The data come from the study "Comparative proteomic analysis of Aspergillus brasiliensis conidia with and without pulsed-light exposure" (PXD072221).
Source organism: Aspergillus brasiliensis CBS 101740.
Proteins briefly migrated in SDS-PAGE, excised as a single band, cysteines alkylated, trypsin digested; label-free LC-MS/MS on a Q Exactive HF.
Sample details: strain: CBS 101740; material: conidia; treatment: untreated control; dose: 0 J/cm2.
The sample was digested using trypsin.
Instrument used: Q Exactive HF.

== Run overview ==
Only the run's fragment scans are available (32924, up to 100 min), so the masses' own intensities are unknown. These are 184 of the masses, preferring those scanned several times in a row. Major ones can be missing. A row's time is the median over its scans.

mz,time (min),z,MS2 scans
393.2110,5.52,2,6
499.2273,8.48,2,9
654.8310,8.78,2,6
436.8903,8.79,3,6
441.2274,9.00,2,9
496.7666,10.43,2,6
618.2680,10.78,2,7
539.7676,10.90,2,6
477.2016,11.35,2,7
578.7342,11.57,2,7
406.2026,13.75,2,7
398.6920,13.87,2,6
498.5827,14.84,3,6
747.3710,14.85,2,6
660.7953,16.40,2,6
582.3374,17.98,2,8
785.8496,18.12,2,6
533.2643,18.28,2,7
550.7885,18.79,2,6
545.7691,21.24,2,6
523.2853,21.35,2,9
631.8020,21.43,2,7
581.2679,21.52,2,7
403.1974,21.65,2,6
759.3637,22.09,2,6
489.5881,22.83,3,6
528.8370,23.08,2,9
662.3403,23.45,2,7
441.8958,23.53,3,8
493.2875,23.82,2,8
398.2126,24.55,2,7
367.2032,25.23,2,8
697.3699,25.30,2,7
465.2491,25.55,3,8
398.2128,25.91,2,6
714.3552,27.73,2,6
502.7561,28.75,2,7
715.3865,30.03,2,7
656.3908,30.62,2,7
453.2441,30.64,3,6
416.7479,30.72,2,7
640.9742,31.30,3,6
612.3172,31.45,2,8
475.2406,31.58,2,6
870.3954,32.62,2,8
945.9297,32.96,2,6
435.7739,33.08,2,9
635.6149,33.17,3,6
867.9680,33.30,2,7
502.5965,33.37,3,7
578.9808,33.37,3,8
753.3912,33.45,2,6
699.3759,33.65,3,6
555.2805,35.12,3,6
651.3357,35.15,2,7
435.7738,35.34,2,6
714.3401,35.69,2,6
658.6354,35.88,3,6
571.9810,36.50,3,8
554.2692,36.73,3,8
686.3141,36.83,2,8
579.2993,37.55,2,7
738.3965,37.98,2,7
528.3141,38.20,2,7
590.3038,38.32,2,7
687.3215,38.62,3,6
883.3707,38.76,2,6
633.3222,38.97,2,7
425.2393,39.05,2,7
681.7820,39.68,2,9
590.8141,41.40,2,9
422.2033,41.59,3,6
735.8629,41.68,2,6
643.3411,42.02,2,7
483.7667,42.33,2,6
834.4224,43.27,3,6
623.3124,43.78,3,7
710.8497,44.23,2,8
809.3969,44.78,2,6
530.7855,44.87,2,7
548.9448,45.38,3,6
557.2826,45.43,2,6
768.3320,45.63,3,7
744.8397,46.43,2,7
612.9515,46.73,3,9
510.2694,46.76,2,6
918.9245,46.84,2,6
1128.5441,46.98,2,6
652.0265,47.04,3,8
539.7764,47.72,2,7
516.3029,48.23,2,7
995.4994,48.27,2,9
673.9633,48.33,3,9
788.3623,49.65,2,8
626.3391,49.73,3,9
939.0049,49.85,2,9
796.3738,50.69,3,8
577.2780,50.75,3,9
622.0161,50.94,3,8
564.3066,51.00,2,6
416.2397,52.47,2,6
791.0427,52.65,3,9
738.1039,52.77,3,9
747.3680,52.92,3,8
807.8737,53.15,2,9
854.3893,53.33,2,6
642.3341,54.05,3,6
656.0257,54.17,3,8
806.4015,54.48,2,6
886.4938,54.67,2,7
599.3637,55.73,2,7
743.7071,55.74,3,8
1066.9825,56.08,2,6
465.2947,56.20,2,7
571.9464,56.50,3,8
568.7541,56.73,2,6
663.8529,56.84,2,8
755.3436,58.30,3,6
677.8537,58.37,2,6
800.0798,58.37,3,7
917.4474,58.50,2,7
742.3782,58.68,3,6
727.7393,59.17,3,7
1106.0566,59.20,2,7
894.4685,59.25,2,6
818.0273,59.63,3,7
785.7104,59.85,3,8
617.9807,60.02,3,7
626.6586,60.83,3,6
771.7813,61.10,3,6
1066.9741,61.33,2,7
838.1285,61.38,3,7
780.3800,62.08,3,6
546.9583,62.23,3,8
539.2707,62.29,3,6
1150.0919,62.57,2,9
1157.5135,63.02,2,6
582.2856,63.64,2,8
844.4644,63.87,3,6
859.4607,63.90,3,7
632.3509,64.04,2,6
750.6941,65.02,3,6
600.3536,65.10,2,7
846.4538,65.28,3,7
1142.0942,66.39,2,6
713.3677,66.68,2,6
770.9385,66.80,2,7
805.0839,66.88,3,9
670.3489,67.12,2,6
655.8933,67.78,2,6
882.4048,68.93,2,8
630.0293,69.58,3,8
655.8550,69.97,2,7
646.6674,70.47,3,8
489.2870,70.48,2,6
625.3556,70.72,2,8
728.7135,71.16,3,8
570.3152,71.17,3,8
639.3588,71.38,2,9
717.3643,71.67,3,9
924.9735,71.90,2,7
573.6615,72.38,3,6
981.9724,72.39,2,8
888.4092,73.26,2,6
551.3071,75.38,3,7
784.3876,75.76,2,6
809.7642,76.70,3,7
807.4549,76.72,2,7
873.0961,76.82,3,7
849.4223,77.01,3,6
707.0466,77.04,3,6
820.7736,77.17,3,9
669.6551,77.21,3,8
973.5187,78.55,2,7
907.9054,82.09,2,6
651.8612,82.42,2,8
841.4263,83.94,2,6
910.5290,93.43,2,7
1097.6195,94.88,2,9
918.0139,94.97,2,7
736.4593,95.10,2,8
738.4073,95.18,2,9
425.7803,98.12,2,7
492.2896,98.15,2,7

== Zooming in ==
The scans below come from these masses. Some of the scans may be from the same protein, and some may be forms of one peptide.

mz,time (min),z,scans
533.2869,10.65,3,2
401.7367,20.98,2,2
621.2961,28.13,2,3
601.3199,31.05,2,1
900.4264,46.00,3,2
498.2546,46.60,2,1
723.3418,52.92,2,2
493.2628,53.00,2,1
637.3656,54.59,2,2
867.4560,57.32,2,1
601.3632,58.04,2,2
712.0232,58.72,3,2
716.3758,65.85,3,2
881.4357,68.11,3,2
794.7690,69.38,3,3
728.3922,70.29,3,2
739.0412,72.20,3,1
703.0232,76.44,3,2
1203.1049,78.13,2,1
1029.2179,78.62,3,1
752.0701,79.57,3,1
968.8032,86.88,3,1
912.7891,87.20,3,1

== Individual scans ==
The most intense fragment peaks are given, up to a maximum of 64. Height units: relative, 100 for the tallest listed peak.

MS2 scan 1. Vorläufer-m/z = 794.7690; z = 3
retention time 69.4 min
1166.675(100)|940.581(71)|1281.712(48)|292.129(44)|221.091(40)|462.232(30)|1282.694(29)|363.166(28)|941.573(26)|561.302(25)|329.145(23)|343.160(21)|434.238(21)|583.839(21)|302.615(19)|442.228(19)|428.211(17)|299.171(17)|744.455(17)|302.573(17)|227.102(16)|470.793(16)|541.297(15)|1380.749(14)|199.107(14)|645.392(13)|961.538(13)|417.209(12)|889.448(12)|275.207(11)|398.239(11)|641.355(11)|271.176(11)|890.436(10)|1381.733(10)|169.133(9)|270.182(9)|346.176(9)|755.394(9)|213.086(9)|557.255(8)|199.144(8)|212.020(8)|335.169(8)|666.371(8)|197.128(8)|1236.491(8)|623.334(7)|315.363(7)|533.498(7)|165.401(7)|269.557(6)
Peptide call: YGAAVVVNDLVDPEPVVQEIKK
Estimated probability: 99%
Protein: Peroxisomal hydratase-dehydrogenase-epimerase (ASPBRDRAFT_36029, A0A1L9UYQ0)
What each peak is: 275.21 y2, 645.39 y5, 744.46 y6, 940.58 y8, 470.79 y8^2, 1166.68 y10, 583.84 y10^2, 1281.71 y11, 641.36 y11^2, 221.09 b2, 292.13 b3, 363.17 b4, 462.23 b5, 561.30 b6, 889.45 b9, 335.17 a4, 434.24 a5, 169.13 int(PV-CO), 197.13 int(PV), 199.11 int(PE-CO), 199.14 int(VV), 213.09 int(DP), 227.10 int(PE), 270.18 int(AVV), 299.17 int(GAAV), 329.15 int(VND), 343.16 int(NDL), 428.21 int(VVND), 442.23 int(VNDL)

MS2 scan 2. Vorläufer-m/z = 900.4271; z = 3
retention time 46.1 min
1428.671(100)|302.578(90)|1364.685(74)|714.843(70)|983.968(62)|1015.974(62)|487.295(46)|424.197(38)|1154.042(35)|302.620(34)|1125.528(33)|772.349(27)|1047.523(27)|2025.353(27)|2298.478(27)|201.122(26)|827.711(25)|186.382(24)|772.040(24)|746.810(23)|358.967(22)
Peptide call: TVQGPWGGGNAM[Oxidation]VPHM[Oxidation]SGTSIDAQIR
Estimated probability: 60%
Other contenders: another sequence or form (prob. 40%)
Protein: Formate dehydrogenase (ASPBRDRAFT_132104, A0A1L9UBY3), if the peptide is right
What each peak is: 487.30 y4, 1047.52 y10, 1428.67 y13, 714.84 y13^2, 1015.97 y20^2, 201.12 b2, 1364.69 y13-CH4SO, 983.97 y20-CH4SO^2

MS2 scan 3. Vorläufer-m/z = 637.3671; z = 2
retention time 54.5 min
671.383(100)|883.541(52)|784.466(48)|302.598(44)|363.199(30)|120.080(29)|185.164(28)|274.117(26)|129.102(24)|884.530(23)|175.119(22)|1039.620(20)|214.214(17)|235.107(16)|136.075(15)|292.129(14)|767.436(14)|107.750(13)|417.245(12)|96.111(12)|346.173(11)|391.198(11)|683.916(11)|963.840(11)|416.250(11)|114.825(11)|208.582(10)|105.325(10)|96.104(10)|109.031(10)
Peptide call: FSGVVLPGQTLR
Estimated probability: 99%
Protein: Peroxisomal hydratase-dehydrogenase-epimerase (ASPBRDRAFT_36029, A0A1L9UYQ0)
What each peak is: 175.12 y1, 671.38 y6, 784.47 y7, 883.54 y8, 1039.62 y10, 235.11 b2, 292.13 b3, 391.20 b4, 767.44 y7-NH3, 274.12 b3-H2O, 120.08 immonium F

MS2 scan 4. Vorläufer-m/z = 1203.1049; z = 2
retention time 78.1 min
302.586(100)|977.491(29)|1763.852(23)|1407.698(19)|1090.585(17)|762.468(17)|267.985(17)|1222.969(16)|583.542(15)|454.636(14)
Peptide call: GTIAEGLLDESTGAISASDQQLTK
Estimated probability: 60%
Other contenders: another sequence or form (prob. 40%)
Protein: Sulfite reductase [NADPH] subunit beta (ASPBRDRAFT_78793, A0A1L9U588), if the peptide is right
What each peak is: 977.49 y9, 1090.59 y10, 1763.85 y17

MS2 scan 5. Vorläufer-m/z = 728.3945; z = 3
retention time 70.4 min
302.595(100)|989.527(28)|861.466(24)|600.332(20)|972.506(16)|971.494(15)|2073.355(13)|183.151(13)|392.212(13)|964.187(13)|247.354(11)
Peptide call: GIVQNLSSPSPIQNLEIGTSK isolated at M+1
Estimated probability: 55%
Other contenders: another sequence or form (prob. 45%)
Protein: Sulfite reductase [NADPH] subunit beta (ASPBRDRAFT_78793, A0A1L9U588), if the peptide is right
What each peak is: 392.21 y4, 861.47 y8, 989.53 y9, 600.33 y11^2, 972.51 y9-NH3

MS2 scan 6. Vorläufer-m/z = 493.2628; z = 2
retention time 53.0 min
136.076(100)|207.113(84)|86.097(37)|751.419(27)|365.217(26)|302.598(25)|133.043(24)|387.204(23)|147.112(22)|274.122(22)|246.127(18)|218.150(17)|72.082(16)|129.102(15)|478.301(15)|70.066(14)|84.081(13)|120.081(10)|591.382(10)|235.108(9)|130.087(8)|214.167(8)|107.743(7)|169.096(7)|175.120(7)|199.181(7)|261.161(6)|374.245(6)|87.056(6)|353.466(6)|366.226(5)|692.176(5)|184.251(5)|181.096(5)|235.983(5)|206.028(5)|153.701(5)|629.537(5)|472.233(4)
Peptide call: AYC[Carbamidomethyl]LLFAK
Estimated probability: 99%
Protein: Peroxisomal hydratase-dehydrogenase-epimerase (ASPBRDRAFT_36029, A0A1L9UYQ0)
What each peak is: 147.11 y1, 218.15 y2, 365.22 y3, 478.30 y4, 591.38 y5, 751.42 y6, 235.11 b2, 129.10 y1-H2O, 130.09 y1-NH3, 207.11 a2, 246.13 int(C[Carbamidomethyl]L-CO), 261.16 int(LF), 274.12 int(C[Carbamidomethyl]L), 374.25 int(LLF), 387.20 int(C[Carbamidomethyl]LL), 84.08 immonium K-NH3, 86.10 immonium L/I, 120.08 immonium F, 133.04 immonium C(cam), 136.08 immonium Y

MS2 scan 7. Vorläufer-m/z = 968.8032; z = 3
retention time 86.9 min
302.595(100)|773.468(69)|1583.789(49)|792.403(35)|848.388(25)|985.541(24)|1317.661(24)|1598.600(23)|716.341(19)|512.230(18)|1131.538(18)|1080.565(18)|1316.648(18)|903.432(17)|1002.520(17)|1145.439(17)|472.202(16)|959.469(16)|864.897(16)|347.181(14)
Peptide call: DVEQAAFSPGSMVPGIEDSPDPLLQFR isolated at M+2
Estimated probability: 60%
Other contenders: another sequence or form (prob. 40%)
Protein: Catalase core domain-containing protein (ASPBRDRAFT_208500, A0A1L9UDN4), if the peptide is right
What each peak is: 773.47 y6, 985.54 y8, 1316.65 y11, 1583.79 y14, 792.40 y14^2, 472.20 b4, 848.39 b8, 512.23 int(PGIED), 1317.66 y11 isotope

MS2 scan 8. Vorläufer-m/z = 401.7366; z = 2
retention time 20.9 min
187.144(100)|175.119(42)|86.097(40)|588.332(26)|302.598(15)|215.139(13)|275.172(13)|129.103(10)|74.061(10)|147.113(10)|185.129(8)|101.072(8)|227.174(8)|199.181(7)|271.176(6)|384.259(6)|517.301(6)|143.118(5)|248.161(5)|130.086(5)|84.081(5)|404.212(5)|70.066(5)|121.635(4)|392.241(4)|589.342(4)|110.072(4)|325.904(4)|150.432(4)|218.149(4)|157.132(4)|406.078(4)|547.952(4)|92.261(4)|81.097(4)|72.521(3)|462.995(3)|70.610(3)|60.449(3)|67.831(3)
Peptide call: TLALEGAK
Estimated probability: 99%
Protein: Peroxisomal hydratase-dehydrogenase-epimerase (ASPBRDRAFT_36029, A0A1L9UYQ0)
What each peak is: 147.11 y1, 218.15 y2, 275.17 y3, 404.21 y4, 517.30 y5, 588.33 y6, 215.14 b2, 129.10 y1-H2O, 130.09 y1-NH3, 74.06 a1, 187.14 a2, 157.13 int(LA-CO), 185.13 int(LA), 84.08 immonium K-NH3, 86.10 immonium L/I

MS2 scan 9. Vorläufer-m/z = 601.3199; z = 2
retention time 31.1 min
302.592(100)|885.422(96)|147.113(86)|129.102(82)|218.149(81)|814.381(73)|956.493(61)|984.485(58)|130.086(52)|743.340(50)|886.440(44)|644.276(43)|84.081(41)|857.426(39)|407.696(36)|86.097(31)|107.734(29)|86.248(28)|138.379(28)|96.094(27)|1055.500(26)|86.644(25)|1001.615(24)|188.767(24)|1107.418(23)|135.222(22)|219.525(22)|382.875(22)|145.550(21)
Peptide call: RGEWDVAAVAK
Estimated probability: 99%
Protein: Formate dehydrogenase (ASPBRDRAFT_132104, A0A1L9UBY3)
What each peak is: 147.11 y1, 218.15 y2, 644.28 b5, 743.34 b6, 814.38 b7, 407.70 b7^2, 885.42 b8, 984.49 b9, 129.10 y1-H2O, 130.09 y1-NH3, 857.43 a8, 956.49 a9, 84.08 immonium K-NH3

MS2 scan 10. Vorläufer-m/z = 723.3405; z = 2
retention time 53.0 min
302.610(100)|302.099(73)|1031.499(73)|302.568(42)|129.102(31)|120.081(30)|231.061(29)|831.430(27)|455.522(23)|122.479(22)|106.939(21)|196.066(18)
Peptide call: DDAIAEEDAEVLR
Estimated probability: 90%
Protein: Sulfite reductase [NADPH] subunit beta (ASPBRDRAFT_78793, A0A1L9U588)
What each peak is: 831.43 y7, 1031.50 y9, 231.06 b2, 302.10 b3

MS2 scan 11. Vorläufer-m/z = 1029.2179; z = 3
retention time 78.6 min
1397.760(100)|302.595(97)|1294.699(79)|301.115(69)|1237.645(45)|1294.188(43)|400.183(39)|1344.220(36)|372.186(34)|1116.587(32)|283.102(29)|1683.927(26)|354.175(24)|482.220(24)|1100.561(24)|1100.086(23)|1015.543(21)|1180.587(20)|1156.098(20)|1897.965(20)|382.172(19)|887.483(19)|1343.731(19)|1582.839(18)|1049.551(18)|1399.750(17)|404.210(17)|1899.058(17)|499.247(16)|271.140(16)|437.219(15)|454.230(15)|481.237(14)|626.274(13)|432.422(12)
Peptide call: EGNVVLFQTTVVDTGKPAITGAGAELLEGAK
Estimated probability: 90%
Protein: Peroxisomal hydratase-dehydrogenase-epimerase (ASPBRDRAFT_36029, A0A1L9UYQ0)
What each peak is: 404.21 y4, 887.48 y9, 1015.54 y11, 1116.59 y12, 1397.76 y15, 1683.93 y18, 1237.65 y25^2, 1294.19 y26^2, 1343.73 y27^2, 301.12 b3, 400.18 b4, 499.25 b5, 1100.09 b22^2, 283.10 b3-H2O, 382.17 b4-H2O, 481.24 b5-H2O, 482.22 b5-NH3, 372.19 a4, 271.14 int(GNV), 1294.70 y26^2 isotope

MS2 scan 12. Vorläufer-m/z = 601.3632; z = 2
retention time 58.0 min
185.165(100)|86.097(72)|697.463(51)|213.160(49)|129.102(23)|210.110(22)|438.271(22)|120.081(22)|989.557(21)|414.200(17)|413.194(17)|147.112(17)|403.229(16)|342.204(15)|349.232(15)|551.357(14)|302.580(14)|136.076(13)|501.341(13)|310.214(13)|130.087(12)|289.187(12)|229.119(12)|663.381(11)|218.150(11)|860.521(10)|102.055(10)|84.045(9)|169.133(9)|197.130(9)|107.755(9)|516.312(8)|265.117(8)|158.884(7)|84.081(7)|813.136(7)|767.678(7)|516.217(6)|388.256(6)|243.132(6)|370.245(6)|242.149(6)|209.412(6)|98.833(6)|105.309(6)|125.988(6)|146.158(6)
Peptide call: LVEYPVIQIK
Estimated probability: 99%
Protein: Catalase core domain-containing protein (ASPBRDRAFT_208500, A0A1L9UDN4)
What each peak is: 147.11 y1, 388.26 y3, 501.34 y4, 697.46 y6, 349.23 y6^2, 860.52 y7, 989.56 y8, 213.16 b2, 342.20 b3, 129.10 y1-H2O, 130.09 y1-NH3, 370.25 y3-H2O, 185.17 a2, 169.13 int(PV-CO), 197.13 int(PV), 229.12 int(VE), 242.15 int(IQ), 310.21 int(PVI), 438.27 int(PVIQ), 551.36 int(PVIQI), 84.05 immonium E-H2O, 84.08 immonium K-NH3, 86.10 immonium L/I, 102.06 immonium E, 136.08 immonium Y

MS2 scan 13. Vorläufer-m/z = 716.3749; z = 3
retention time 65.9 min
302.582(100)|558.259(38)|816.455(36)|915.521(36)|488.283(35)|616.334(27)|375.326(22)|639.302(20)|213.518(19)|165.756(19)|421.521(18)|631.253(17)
Peptide call: [Acetyl]-SELRFDNQTVVVTGAGGGLGK
Estimated probability: 60%
Other contenders: another sequence or form (prob. 40%)
Protein: Peroxisomal hydratase-dehydrogenase-epimerase (ASPBRDRAFT_36029, A0A1L9UYQ0), if the peptide is right
What each peak is: 488.28 y6, 616.33 y8, 816.46 y10, 915.52 y11, 558.26 b9-H2O^2

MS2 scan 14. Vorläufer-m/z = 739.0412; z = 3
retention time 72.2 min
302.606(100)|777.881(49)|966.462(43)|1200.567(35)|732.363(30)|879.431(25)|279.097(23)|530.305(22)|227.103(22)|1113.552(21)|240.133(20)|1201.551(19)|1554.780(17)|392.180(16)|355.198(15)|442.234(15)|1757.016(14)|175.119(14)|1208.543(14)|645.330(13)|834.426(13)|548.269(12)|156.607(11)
Peptide call: GVYDLLPEKSFSFSDVQQR
Estimated probability: 99%
Protein: Catalase core domain-containing protein (ASPBRDRAFT_208500, A0A1L9UDN4)
What each peak is: 175.12 y1, 530.31 y4, 645.33 y5, 732.36 y6, 879.43 y7, 966.46 y8, 1200.57 y10, 777.88 y13^2, 834.43 y14^2, 548.27 b5, 227.10 int(PE), 279.10 int(YD), 355.20 int(PEK), 392.18 int(YDL)

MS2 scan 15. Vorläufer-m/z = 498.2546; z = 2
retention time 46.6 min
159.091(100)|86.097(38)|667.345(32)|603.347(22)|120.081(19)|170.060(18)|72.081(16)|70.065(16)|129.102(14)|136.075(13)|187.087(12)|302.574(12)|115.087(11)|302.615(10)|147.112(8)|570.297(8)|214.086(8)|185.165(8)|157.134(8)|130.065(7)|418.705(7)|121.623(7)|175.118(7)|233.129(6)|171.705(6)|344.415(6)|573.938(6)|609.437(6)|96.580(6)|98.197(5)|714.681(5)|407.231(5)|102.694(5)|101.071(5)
Peptide call: AAWPYM[Oxidation]LK
Estimated probability: 95%
Protein: Peroxisomal hydratase-dehydrogenase-epimerase (ASPBRDRAFT_36029, A0A1L9UYQ0)
What each peak is: 147.11 y1, 407.23 y3, 570.30 y4, 667.35 y5, 129.10 y1-H2O, 603.35 y5-CH4SO, 418.71 y6-NH3^2, 115.09 a2, 70.07 immonium P, 86.10 immonium L/I, 136.08 immonium Y, 159.09 immonium W

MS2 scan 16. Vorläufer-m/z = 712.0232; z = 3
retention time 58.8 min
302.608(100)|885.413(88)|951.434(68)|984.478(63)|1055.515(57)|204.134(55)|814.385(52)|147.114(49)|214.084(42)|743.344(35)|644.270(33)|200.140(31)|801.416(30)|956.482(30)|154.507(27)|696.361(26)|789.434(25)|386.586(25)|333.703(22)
Compared with scan 9, the neutral mass is about 932.42 Da heavier. Recurring here: that scan's b5, b6, b7, b8, b9 and y1.
Peptide call: RGEWDVAAVAKNEFDLEGK
Estimated probability: 99%
Protein: Formate dehydrogenase (ASPBRDRAFT_132104, A0A1L9UBY3)
What each peak is: 147.11 y1, 204.13 y2, 951.43 y8, 696.36 y13^2, 644.27 b5, 743.34 b6, 814.39 b7, 885.41 b8, 984.48 b9, 1055.52 b10, 200.14 int(AK)

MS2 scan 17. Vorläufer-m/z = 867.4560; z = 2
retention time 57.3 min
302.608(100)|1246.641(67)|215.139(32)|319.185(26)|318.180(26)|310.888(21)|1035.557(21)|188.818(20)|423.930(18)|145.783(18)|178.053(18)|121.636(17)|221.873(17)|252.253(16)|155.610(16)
Peptide call: TIIC[Carbamidomethyl]PNLQVASQYAR
Estimated probability: 60%
Other contenders: another sequence or form (prob. 40%)
Protein: Structural maintenance of chromosomes protein (ASPBRDRAFT_51932, A0A1L9UXG0), if the peptide is right
What each peak is: 1035.56 y9, 1246.64 y11, 215.14 b2

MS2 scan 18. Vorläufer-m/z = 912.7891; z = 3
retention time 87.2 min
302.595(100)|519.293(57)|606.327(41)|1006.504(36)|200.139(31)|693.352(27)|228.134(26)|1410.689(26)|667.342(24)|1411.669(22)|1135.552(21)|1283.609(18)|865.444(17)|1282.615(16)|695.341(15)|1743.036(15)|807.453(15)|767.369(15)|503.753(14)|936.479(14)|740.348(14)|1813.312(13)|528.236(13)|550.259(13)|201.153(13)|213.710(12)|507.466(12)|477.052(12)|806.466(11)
Peptide call: NIEGNLAAVTDQVGAFEAELSSPFQK isolated at M+1
Estimated probability: 90%
Protein: Structural maintenance of chromosomes protein (ASPBRDRAFT_51932, A0A1L9UXG0)
What each peak is: 519.29 y4, 606.33 y5, 693.35 y6, 1006.50 y9, 503.75 y9^2, 1135.55 y10, 1282.62 y11, 1410.69 y13, 228.13 b2, 528.24 b5, 695.34 b7-NH3, 865.44 b9-NH3, 200.14 a2, 1283.61 y11 isotope

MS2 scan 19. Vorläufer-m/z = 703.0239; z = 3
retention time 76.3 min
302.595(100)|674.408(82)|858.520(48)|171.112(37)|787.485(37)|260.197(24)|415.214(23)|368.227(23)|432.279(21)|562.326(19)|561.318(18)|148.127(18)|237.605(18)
Peptide call: AVANYDSVENGEAIIETAIK
Estimated probability: 90%
Protein: Peroxisomal hydratase-dehydrogenase-epimerase (ASPBRDRAFT_36029, A0A1L9UYQ0)
What each peak is: 260.20 y2, 432.28 y4, 561.32 y5, 674.41 y6, 787.49 y7, 858.52 y8, 171.11 b2, 415.21 int(IETA)

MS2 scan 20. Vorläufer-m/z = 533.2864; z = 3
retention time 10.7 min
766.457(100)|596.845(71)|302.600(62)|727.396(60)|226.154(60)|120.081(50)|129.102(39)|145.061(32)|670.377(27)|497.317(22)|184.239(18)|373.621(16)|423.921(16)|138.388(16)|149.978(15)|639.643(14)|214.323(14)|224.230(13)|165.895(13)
Peptide call: GSGGFGGSPKPTAPRPK
Estimated probability: 90%
Protein: Peroxisomal hydratase-dehydrogenase-epimerase (ASPBRDRAFT_36029, A0A1L9UYQ0)
What each peak is: 497.32 y4, 766.46 y7, 596.85 y12^2, 670.38 y13^2, 727.40 y15^2, 145.06 b2, 129.10 y1-H2O, 226.15 y2-H2O, 120.08 immonium F

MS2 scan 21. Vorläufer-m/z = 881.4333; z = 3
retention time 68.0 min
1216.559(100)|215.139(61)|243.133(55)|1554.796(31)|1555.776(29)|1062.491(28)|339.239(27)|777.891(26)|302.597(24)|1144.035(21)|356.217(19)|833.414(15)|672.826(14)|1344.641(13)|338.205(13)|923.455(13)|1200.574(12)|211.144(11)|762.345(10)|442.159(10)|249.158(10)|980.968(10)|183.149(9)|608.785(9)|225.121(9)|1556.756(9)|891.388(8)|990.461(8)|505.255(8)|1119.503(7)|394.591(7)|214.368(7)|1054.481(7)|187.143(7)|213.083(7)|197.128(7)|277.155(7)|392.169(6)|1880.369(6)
Peptide call: ELLYYDYQPLKPEVEQEIGC[Carbamidomethyl]R
Estimated probability: 99%
Protein: Formate dehydrogenase (ASPBRDRAFT_132104, A0A1L9UBY3)
What each peak is: 392.17 y3, 505.26 y4, 762.35 y6, 891.39 y7, 990.46 y8, 1119.50 y9, 1216.56 y10, 608.79 y10^2, 1344.64 y11, 672.83 y11^2, 1554.80 y13, 777.89 y13^2, 923.46 y15^2, 980.97 y16^2, 1062.49 y17^2, 1144.04 y18^2, 1200.57 y19^2, 243.13 b2, 356.22 b3, 833.41 y14-NH3^2, 225.12 b2-H2O, 338.21 b3-H2O, 215.14 a2, 183.15 int(PL-CO), 211.14 int(PL), 249.16 int(LY-CO), 277.16 int(LY), 339.24 int(PLK), 442.16 int(YYD)

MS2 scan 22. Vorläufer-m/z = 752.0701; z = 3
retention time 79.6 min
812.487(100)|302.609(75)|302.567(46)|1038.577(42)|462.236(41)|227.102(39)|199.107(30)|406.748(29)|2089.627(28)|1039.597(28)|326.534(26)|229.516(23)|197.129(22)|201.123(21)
Relative to scan 1, this peptide measures about 128.10 Da lighter. Recurring here: that scan's b5. Shifted by that mass, divided by the ion's charge: scan 1's y8 to 812.49 (y7 here), y8^2 to 406.75 (y7^2 here), y10 to 1038.58 (y9 here).
Peptide call: YGAAVVVNDLVDPEPVVQEIK
Estimated probability: 60%
Other contenders: another sequence or form (prob. 40%)
Protein: Peroxisomal hydratase-dehydrogenase-epimerase (ASPBRDRAFT_36029, A0A1L9UYQ0), if the peptide is right
What each peak is: 812.49 y7, 406.75 y7^2, 1038.58 y9, 462.24 b5

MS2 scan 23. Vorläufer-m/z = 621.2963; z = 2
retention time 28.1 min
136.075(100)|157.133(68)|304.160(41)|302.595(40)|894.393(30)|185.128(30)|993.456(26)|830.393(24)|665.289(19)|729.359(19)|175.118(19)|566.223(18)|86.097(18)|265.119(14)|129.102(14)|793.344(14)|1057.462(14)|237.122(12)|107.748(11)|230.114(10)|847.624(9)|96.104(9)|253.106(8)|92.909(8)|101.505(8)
Peptide call: ALYTQVM[Oxidation]DER
Estimated probability: 99%
Protein: Catalase core domain-containing protein (ASPBRDRAFT_208500, A0A1L9UDN4)
What each peak is: 175.12 y1, 304.16 y2, 566.22 y4, 665.29 y5, 793.34 y6, 894.39 y7, 1057.46 y8, 185.13 b2, 830.39 y7-CH4SO, 993.46 y8-CH4SO, 157.13 a2, 230.11 int(TQ), 237.12 int(YT-CO), 265.12 int(YT), 86.10 immonium L/I, 136.08 immonium Y

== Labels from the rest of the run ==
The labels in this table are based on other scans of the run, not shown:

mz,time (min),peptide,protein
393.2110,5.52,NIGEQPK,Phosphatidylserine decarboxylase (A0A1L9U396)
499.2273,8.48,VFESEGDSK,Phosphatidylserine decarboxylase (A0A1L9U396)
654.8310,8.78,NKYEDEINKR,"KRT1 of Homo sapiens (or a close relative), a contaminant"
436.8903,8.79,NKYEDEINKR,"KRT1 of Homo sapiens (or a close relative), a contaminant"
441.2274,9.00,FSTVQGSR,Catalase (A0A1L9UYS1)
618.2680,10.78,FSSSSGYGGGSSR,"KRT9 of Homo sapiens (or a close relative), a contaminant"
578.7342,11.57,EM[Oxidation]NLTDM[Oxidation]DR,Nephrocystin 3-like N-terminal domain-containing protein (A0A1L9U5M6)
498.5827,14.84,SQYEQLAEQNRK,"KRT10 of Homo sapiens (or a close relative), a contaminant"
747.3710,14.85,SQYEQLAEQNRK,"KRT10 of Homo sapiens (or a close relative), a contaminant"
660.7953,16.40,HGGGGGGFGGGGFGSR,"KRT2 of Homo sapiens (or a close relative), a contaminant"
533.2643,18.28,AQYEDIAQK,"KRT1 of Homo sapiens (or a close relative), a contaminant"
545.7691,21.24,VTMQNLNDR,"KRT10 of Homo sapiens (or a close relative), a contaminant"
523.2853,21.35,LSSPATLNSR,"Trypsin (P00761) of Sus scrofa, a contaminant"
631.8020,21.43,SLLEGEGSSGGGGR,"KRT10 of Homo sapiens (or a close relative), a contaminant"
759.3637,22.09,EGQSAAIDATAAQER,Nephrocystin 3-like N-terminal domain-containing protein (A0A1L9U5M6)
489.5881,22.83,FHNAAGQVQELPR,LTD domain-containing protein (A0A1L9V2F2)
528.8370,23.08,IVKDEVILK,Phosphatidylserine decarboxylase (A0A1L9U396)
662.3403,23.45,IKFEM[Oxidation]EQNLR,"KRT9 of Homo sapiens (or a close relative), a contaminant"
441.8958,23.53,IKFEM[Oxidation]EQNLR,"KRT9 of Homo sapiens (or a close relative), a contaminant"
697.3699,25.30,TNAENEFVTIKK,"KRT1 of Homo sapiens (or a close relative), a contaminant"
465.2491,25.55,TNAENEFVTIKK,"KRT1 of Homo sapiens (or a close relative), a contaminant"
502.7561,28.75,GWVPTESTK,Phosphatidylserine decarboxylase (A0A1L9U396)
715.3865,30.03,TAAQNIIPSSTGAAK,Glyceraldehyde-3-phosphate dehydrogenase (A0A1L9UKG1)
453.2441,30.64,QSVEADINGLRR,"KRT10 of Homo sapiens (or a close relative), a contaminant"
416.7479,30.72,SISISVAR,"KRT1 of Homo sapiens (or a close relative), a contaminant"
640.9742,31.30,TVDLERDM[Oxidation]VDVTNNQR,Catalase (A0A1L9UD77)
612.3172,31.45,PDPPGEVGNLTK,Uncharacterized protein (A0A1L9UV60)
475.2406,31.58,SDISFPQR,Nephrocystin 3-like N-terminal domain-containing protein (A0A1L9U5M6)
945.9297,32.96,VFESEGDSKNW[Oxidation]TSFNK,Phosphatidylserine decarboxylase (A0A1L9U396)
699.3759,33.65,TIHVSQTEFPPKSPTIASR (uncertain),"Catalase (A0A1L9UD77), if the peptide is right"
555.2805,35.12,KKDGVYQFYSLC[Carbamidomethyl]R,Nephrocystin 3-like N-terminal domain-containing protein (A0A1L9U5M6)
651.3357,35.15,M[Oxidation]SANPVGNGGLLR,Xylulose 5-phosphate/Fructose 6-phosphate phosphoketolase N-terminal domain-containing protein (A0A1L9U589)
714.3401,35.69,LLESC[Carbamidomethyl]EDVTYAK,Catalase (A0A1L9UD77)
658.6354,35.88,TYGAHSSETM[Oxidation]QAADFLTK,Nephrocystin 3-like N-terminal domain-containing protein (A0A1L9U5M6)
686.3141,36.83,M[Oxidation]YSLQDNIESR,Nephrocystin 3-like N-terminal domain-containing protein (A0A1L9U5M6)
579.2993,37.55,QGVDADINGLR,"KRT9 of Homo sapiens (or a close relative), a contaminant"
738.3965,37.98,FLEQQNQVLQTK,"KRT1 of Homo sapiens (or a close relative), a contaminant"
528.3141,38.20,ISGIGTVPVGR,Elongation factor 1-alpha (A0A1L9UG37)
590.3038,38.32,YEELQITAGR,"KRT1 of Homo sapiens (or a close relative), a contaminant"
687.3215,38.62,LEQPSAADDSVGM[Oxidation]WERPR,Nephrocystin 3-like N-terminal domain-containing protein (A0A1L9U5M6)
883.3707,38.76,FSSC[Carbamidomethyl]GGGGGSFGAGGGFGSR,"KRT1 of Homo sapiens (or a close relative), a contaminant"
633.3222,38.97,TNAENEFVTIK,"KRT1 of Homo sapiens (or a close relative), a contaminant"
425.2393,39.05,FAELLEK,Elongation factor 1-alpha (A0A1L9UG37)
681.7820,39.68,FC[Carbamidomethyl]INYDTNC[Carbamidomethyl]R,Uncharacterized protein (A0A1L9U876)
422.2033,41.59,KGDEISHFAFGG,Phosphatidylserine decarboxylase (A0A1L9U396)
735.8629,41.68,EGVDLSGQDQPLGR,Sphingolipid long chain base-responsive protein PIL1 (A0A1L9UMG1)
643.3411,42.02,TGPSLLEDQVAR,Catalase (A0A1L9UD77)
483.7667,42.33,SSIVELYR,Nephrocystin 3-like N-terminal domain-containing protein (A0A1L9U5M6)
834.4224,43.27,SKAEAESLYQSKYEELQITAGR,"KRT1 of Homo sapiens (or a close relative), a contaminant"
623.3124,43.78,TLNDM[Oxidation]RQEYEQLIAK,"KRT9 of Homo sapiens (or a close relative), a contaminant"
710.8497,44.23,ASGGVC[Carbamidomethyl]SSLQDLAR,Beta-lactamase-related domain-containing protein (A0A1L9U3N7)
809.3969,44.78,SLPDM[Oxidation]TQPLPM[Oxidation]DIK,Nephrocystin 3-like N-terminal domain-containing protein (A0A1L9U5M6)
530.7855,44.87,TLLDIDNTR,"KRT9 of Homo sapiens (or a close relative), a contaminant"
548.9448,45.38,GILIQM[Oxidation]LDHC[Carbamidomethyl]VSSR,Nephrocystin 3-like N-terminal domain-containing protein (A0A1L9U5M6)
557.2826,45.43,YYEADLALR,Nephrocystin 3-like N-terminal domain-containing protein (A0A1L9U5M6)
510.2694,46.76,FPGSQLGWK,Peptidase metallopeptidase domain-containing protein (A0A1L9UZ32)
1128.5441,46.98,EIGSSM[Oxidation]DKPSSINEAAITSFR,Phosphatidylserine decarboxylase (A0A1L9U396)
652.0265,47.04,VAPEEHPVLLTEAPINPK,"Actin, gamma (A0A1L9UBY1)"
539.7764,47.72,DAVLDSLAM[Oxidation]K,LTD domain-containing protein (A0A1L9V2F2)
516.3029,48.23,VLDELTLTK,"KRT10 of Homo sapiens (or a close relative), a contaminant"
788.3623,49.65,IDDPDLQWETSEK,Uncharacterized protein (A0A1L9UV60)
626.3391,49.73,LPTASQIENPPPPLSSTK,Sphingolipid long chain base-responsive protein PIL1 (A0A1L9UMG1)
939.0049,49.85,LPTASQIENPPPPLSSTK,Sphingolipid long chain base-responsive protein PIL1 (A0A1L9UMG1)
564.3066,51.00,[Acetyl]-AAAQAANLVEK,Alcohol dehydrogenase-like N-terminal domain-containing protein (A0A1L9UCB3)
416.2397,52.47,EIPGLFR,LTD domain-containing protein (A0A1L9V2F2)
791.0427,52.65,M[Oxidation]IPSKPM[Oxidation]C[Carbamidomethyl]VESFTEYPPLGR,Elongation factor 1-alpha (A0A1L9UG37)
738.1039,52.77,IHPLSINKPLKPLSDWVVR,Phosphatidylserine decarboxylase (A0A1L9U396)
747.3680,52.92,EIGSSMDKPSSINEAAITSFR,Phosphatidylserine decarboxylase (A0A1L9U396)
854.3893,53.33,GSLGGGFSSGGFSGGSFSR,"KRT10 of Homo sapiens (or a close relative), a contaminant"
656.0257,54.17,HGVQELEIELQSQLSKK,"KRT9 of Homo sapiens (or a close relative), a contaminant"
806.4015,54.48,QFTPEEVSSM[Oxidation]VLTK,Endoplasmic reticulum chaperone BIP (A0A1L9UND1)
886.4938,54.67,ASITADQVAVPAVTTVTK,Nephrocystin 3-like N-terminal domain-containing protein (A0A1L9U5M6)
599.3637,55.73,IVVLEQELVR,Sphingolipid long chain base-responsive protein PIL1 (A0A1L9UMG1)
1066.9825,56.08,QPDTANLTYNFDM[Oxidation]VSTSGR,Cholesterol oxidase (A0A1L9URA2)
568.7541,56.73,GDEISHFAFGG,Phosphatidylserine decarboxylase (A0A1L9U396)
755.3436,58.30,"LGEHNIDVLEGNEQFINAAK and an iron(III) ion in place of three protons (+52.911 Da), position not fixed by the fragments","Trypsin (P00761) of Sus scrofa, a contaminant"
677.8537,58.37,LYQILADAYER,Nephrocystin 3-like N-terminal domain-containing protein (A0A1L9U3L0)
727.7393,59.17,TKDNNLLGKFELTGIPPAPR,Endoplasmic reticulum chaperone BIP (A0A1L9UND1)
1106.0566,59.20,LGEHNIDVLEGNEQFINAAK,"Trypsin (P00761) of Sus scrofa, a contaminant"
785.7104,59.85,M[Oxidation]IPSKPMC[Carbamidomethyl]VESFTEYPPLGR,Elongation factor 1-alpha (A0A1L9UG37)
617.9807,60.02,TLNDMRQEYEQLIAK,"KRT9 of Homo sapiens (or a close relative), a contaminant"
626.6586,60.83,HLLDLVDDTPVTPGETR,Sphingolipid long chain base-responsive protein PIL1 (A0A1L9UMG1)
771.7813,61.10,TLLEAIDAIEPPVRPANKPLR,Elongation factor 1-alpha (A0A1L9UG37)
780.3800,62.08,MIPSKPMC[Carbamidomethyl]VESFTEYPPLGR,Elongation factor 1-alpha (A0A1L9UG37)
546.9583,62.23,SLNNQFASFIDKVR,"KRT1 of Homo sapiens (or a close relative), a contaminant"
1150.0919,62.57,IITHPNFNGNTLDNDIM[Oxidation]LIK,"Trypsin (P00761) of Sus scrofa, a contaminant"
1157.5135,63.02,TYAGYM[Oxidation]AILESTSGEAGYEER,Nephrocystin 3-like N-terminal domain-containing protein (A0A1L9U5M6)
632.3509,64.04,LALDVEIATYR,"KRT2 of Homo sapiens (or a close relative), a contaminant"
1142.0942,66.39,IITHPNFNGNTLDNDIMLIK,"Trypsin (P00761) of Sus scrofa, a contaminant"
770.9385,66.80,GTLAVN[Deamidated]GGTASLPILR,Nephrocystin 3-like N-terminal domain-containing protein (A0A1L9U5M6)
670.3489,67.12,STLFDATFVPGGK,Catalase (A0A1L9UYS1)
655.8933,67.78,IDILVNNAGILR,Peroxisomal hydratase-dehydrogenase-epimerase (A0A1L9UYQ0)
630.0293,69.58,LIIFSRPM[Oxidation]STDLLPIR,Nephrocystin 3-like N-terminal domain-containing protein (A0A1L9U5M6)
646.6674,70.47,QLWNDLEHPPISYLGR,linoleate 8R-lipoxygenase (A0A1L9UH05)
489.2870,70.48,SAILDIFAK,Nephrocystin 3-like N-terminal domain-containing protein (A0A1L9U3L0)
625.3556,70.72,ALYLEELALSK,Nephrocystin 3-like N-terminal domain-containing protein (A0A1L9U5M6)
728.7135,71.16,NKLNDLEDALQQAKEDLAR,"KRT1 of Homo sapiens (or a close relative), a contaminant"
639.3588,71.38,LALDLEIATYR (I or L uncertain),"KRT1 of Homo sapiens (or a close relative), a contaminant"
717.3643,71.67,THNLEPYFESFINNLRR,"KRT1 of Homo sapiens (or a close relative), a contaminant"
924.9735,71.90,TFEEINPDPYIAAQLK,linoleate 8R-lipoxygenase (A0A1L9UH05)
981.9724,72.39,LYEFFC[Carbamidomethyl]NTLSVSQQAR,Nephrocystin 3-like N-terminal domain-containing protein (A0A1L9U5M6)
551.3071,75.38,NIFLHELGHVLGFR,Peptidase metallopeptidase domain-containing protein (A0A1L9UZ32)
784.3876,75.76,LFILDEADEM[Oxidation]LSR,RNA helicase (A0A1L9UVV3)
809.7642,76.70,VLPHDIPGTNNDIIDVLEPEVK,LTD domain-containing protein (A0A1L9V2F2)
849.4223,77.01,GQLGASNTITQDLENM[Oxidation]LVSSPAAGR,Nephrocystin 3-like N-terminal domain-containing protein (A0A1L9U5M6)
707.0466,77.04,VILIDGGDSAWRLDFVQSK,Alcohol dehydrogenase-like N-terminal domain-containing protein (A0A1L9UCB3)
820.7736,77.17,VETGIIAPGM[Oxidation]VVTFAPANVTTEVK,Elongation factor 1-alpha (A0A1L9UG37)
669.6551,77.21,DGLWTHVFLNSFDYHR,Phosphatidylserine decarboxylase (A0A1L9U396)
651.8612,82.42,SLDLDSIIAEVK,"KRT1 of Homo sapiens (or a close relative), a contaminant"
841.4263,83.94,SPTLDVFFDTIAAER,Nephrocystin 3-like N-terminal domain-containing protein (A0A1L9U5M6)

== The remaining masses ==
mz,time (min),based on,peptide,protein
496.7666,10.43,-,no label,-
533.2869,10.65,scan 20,GSGGFGGSPKPTAPRPK,Peroxisomal hydratase-dehydrogenase-epimerase (A0A1L9UYQ0)
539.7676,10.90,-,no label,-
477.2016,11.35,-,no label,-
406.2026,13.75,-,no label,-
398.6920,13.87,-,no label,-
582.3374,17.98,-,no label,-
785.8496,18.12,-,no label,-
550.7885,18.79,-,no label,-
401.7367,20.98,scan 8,TLALEGAK,Peroxisomal hydratase-dehydrogenase-epimerase (A0A1L9UYQ0)
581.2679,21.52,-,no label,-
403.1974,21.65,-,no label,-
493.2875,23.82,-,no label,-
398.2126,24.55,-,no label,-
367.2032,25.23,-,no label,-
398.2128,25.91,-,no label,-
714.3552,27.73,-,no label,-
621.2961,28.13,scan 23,ALYTQVM[Oxidation]DER,Catalase core domain-containing protein (A0A1L9UDN4)
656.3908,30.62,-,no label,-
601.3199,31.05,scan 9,RGEWDVAAVAK,Formate dehydrogenase (A0A1L9UBY3)
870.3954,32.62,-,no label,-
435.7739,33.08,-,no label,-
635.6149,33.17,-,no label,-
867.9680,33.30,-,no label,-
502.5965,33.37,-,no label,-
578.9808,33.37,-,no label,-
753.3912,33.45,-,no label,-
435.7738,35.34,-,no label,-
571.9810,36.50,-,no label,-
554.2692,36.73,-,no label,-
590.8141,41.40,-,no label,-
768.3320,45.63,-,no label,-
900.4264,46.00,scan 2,TVQGPWGGGNAM[Oxidation]VPHM[Oxidation]SGTSIDAQIR (uncertain),"Formate dehydrogenase (A0A1L9UBY3), if the peptide is right"
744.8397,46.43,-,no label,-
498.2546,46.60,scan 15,AAWPYM[Oxidation]LK,Peroxisomal hydratase-dehydrogenase-epimerase (A0A1L9UYQ0)
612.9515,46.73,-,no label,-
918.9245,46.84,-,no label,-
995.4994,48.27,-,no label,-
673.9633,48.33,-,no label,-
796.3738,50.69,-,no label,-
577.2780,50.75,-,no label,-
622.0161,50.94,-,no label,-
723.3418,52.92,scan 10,DDAIAEEDAEVLR,Sulfite reductase [NADPH] subunit beta (A0A1L9U588)
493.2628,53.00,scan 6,AYC[Carbamidomethyl]LLFAK,Peroxisomal hydratase-dehydrogenase-epimerase (A0A1L9UYQ0)
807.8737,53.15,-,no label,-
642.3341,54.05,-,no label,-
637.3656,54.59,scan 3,FSGVVLPGQTLR,Peroxisomal hydratase-dehydrogenase-epimerase (A0A1L9UYQ0)
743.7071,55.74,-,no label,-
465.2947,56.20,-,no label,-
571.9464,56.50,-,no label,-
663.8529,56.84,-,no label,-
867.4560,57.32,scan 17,TIIC[Carbamidomethyl]PNLQVASQYAR (uncertain),"Structural maintenance of chromosomes protein (A0A1L9UXG0), if the peptide is right"
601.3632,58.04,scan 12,LVEYPVIQIK,Catalase core domain-containing protein (A0A1L9UDN4)
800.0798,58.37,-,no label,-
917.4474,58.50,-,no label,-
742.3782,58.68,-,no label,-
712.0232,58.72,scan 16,RGEWDVAAVAKNEFDLEGK,Formate dehydrogenase (A0A1L9UBY3)
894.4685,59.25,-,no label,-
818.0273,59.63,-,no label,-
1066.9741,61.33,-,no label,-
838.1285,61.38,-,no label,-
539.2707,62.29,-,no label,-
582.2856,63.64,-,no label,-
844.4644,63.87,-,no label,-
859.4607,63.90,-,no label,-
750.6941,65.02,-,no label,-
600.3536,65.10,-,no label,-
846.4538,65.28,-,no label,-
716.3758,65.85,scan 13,[Acetyl]-SELRFDNQTVVVTGAGGGLGK (uncertain),"Peroxisomal hydratase-dehydrogenase-epimerase (A0A1L9UYQ0), if the peptide is right"
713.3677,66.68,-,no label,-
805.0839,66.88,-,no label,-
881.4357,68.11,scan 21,ELLYYDYQPLKPEVEQEIGC[Carbamidomethyl]R,Formate dehydrogenase (A0A1L9UBY3)
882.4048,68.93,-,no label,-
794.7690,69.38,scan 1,YGAAVVVNDLVDPEPVVQEIKK,Peroxisomal hydratase-dehydrogenase-epimerase (A0A1L9UYQ0)
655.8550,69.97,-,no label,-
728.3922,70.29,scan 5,GIVQNLSSPSPIQNLEIGTSK isolated at M+1 (uncertain),"Sulfite reductase [NADPH] subunit beta (A0A1L9U588), if the peptide is right"
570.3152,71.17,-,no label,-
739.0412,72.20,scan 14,GVYDLLPEKSFSFSDVQQR,Catalase core domain-containing protein (A0A1L9UDN4)
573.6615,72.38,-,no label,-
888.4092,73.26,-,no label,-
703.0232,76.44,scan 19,AVANYDSVENGEAIIETAIK,Peroxisomal hydratase-dehydrogenase-epimerase (A0A1L9UYQ0)
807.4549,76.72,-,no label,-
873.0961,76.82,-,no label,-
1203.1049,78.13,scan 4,GTIAEGLLDESTGAISASDQQLTK (uncertain),"Sulfite reductase [NADPH] subunit beta (A0A1L9U588), if the peptide is right"
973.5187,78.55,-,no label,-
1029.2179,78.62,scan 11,EGNVVLFQTTVVDTGKPAITGAGAELLEGAK,Peroxisomal hydratase-dehydrogenase-epimerase (A0A1L9UYQ0)
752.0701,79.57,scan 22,YGAAVVVNDLVDPEPVVQEIK (uncertain),"Peroxisomal hydratase-dehydrogenase-epimerase (A0A1L9UYQ0), if the peptide is right"
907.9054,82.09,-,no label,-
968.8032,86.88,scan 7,DVEQAAFSPGSMVPGIEDSPDPLLQFR isolated at M+2 (uncertain),"Catalase core domain-containing protein (A0A1L9UDN4), if the peptide is right"
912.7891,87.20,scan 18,NIEGNLAAVTDQVGAFEAELSSPFQK isolated at M+1,Structural maintenance of chromosomes protein (A0A1L9UXG0)
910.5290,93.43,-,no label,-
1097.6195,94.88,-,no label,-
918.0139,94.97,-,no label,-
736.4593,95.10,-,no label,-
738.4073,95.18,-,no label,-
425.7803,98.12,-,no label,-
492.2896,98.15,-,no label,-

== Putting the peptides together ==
- Scans 1, 3, 6, 8, 11, 15, 19 and 20: 8 peptides of Peroxisomal hydratase-dehydrogenase-epimerase (ASPBRDRAFT_36029, A0A1L9UYQ0). These scans cover residues 68-87, 328-357, 426-433, 470-477, 753-769, 851-862 and 868-898 of its 901 residues. Scans 13 and 22 may belong here too.
- Scans 9, 16 and 21: 3 peptides of Formate dehydrogenase (ASPBRDRAFT_132104, A0A1L9UBY3). These scans cover residues 202-220 and 245-265 of its 419 residues. Scan 2 may belong here too.
- Scans 12, 14 and 23: 3 peptides of Catalase core domain-containing protein (ASPBRDRAFT_208500, A0A1L9UDN4). These scans cover residues 464-473, 488-497 and 512-530 of its 566 residues. Scan 7 may belong here too.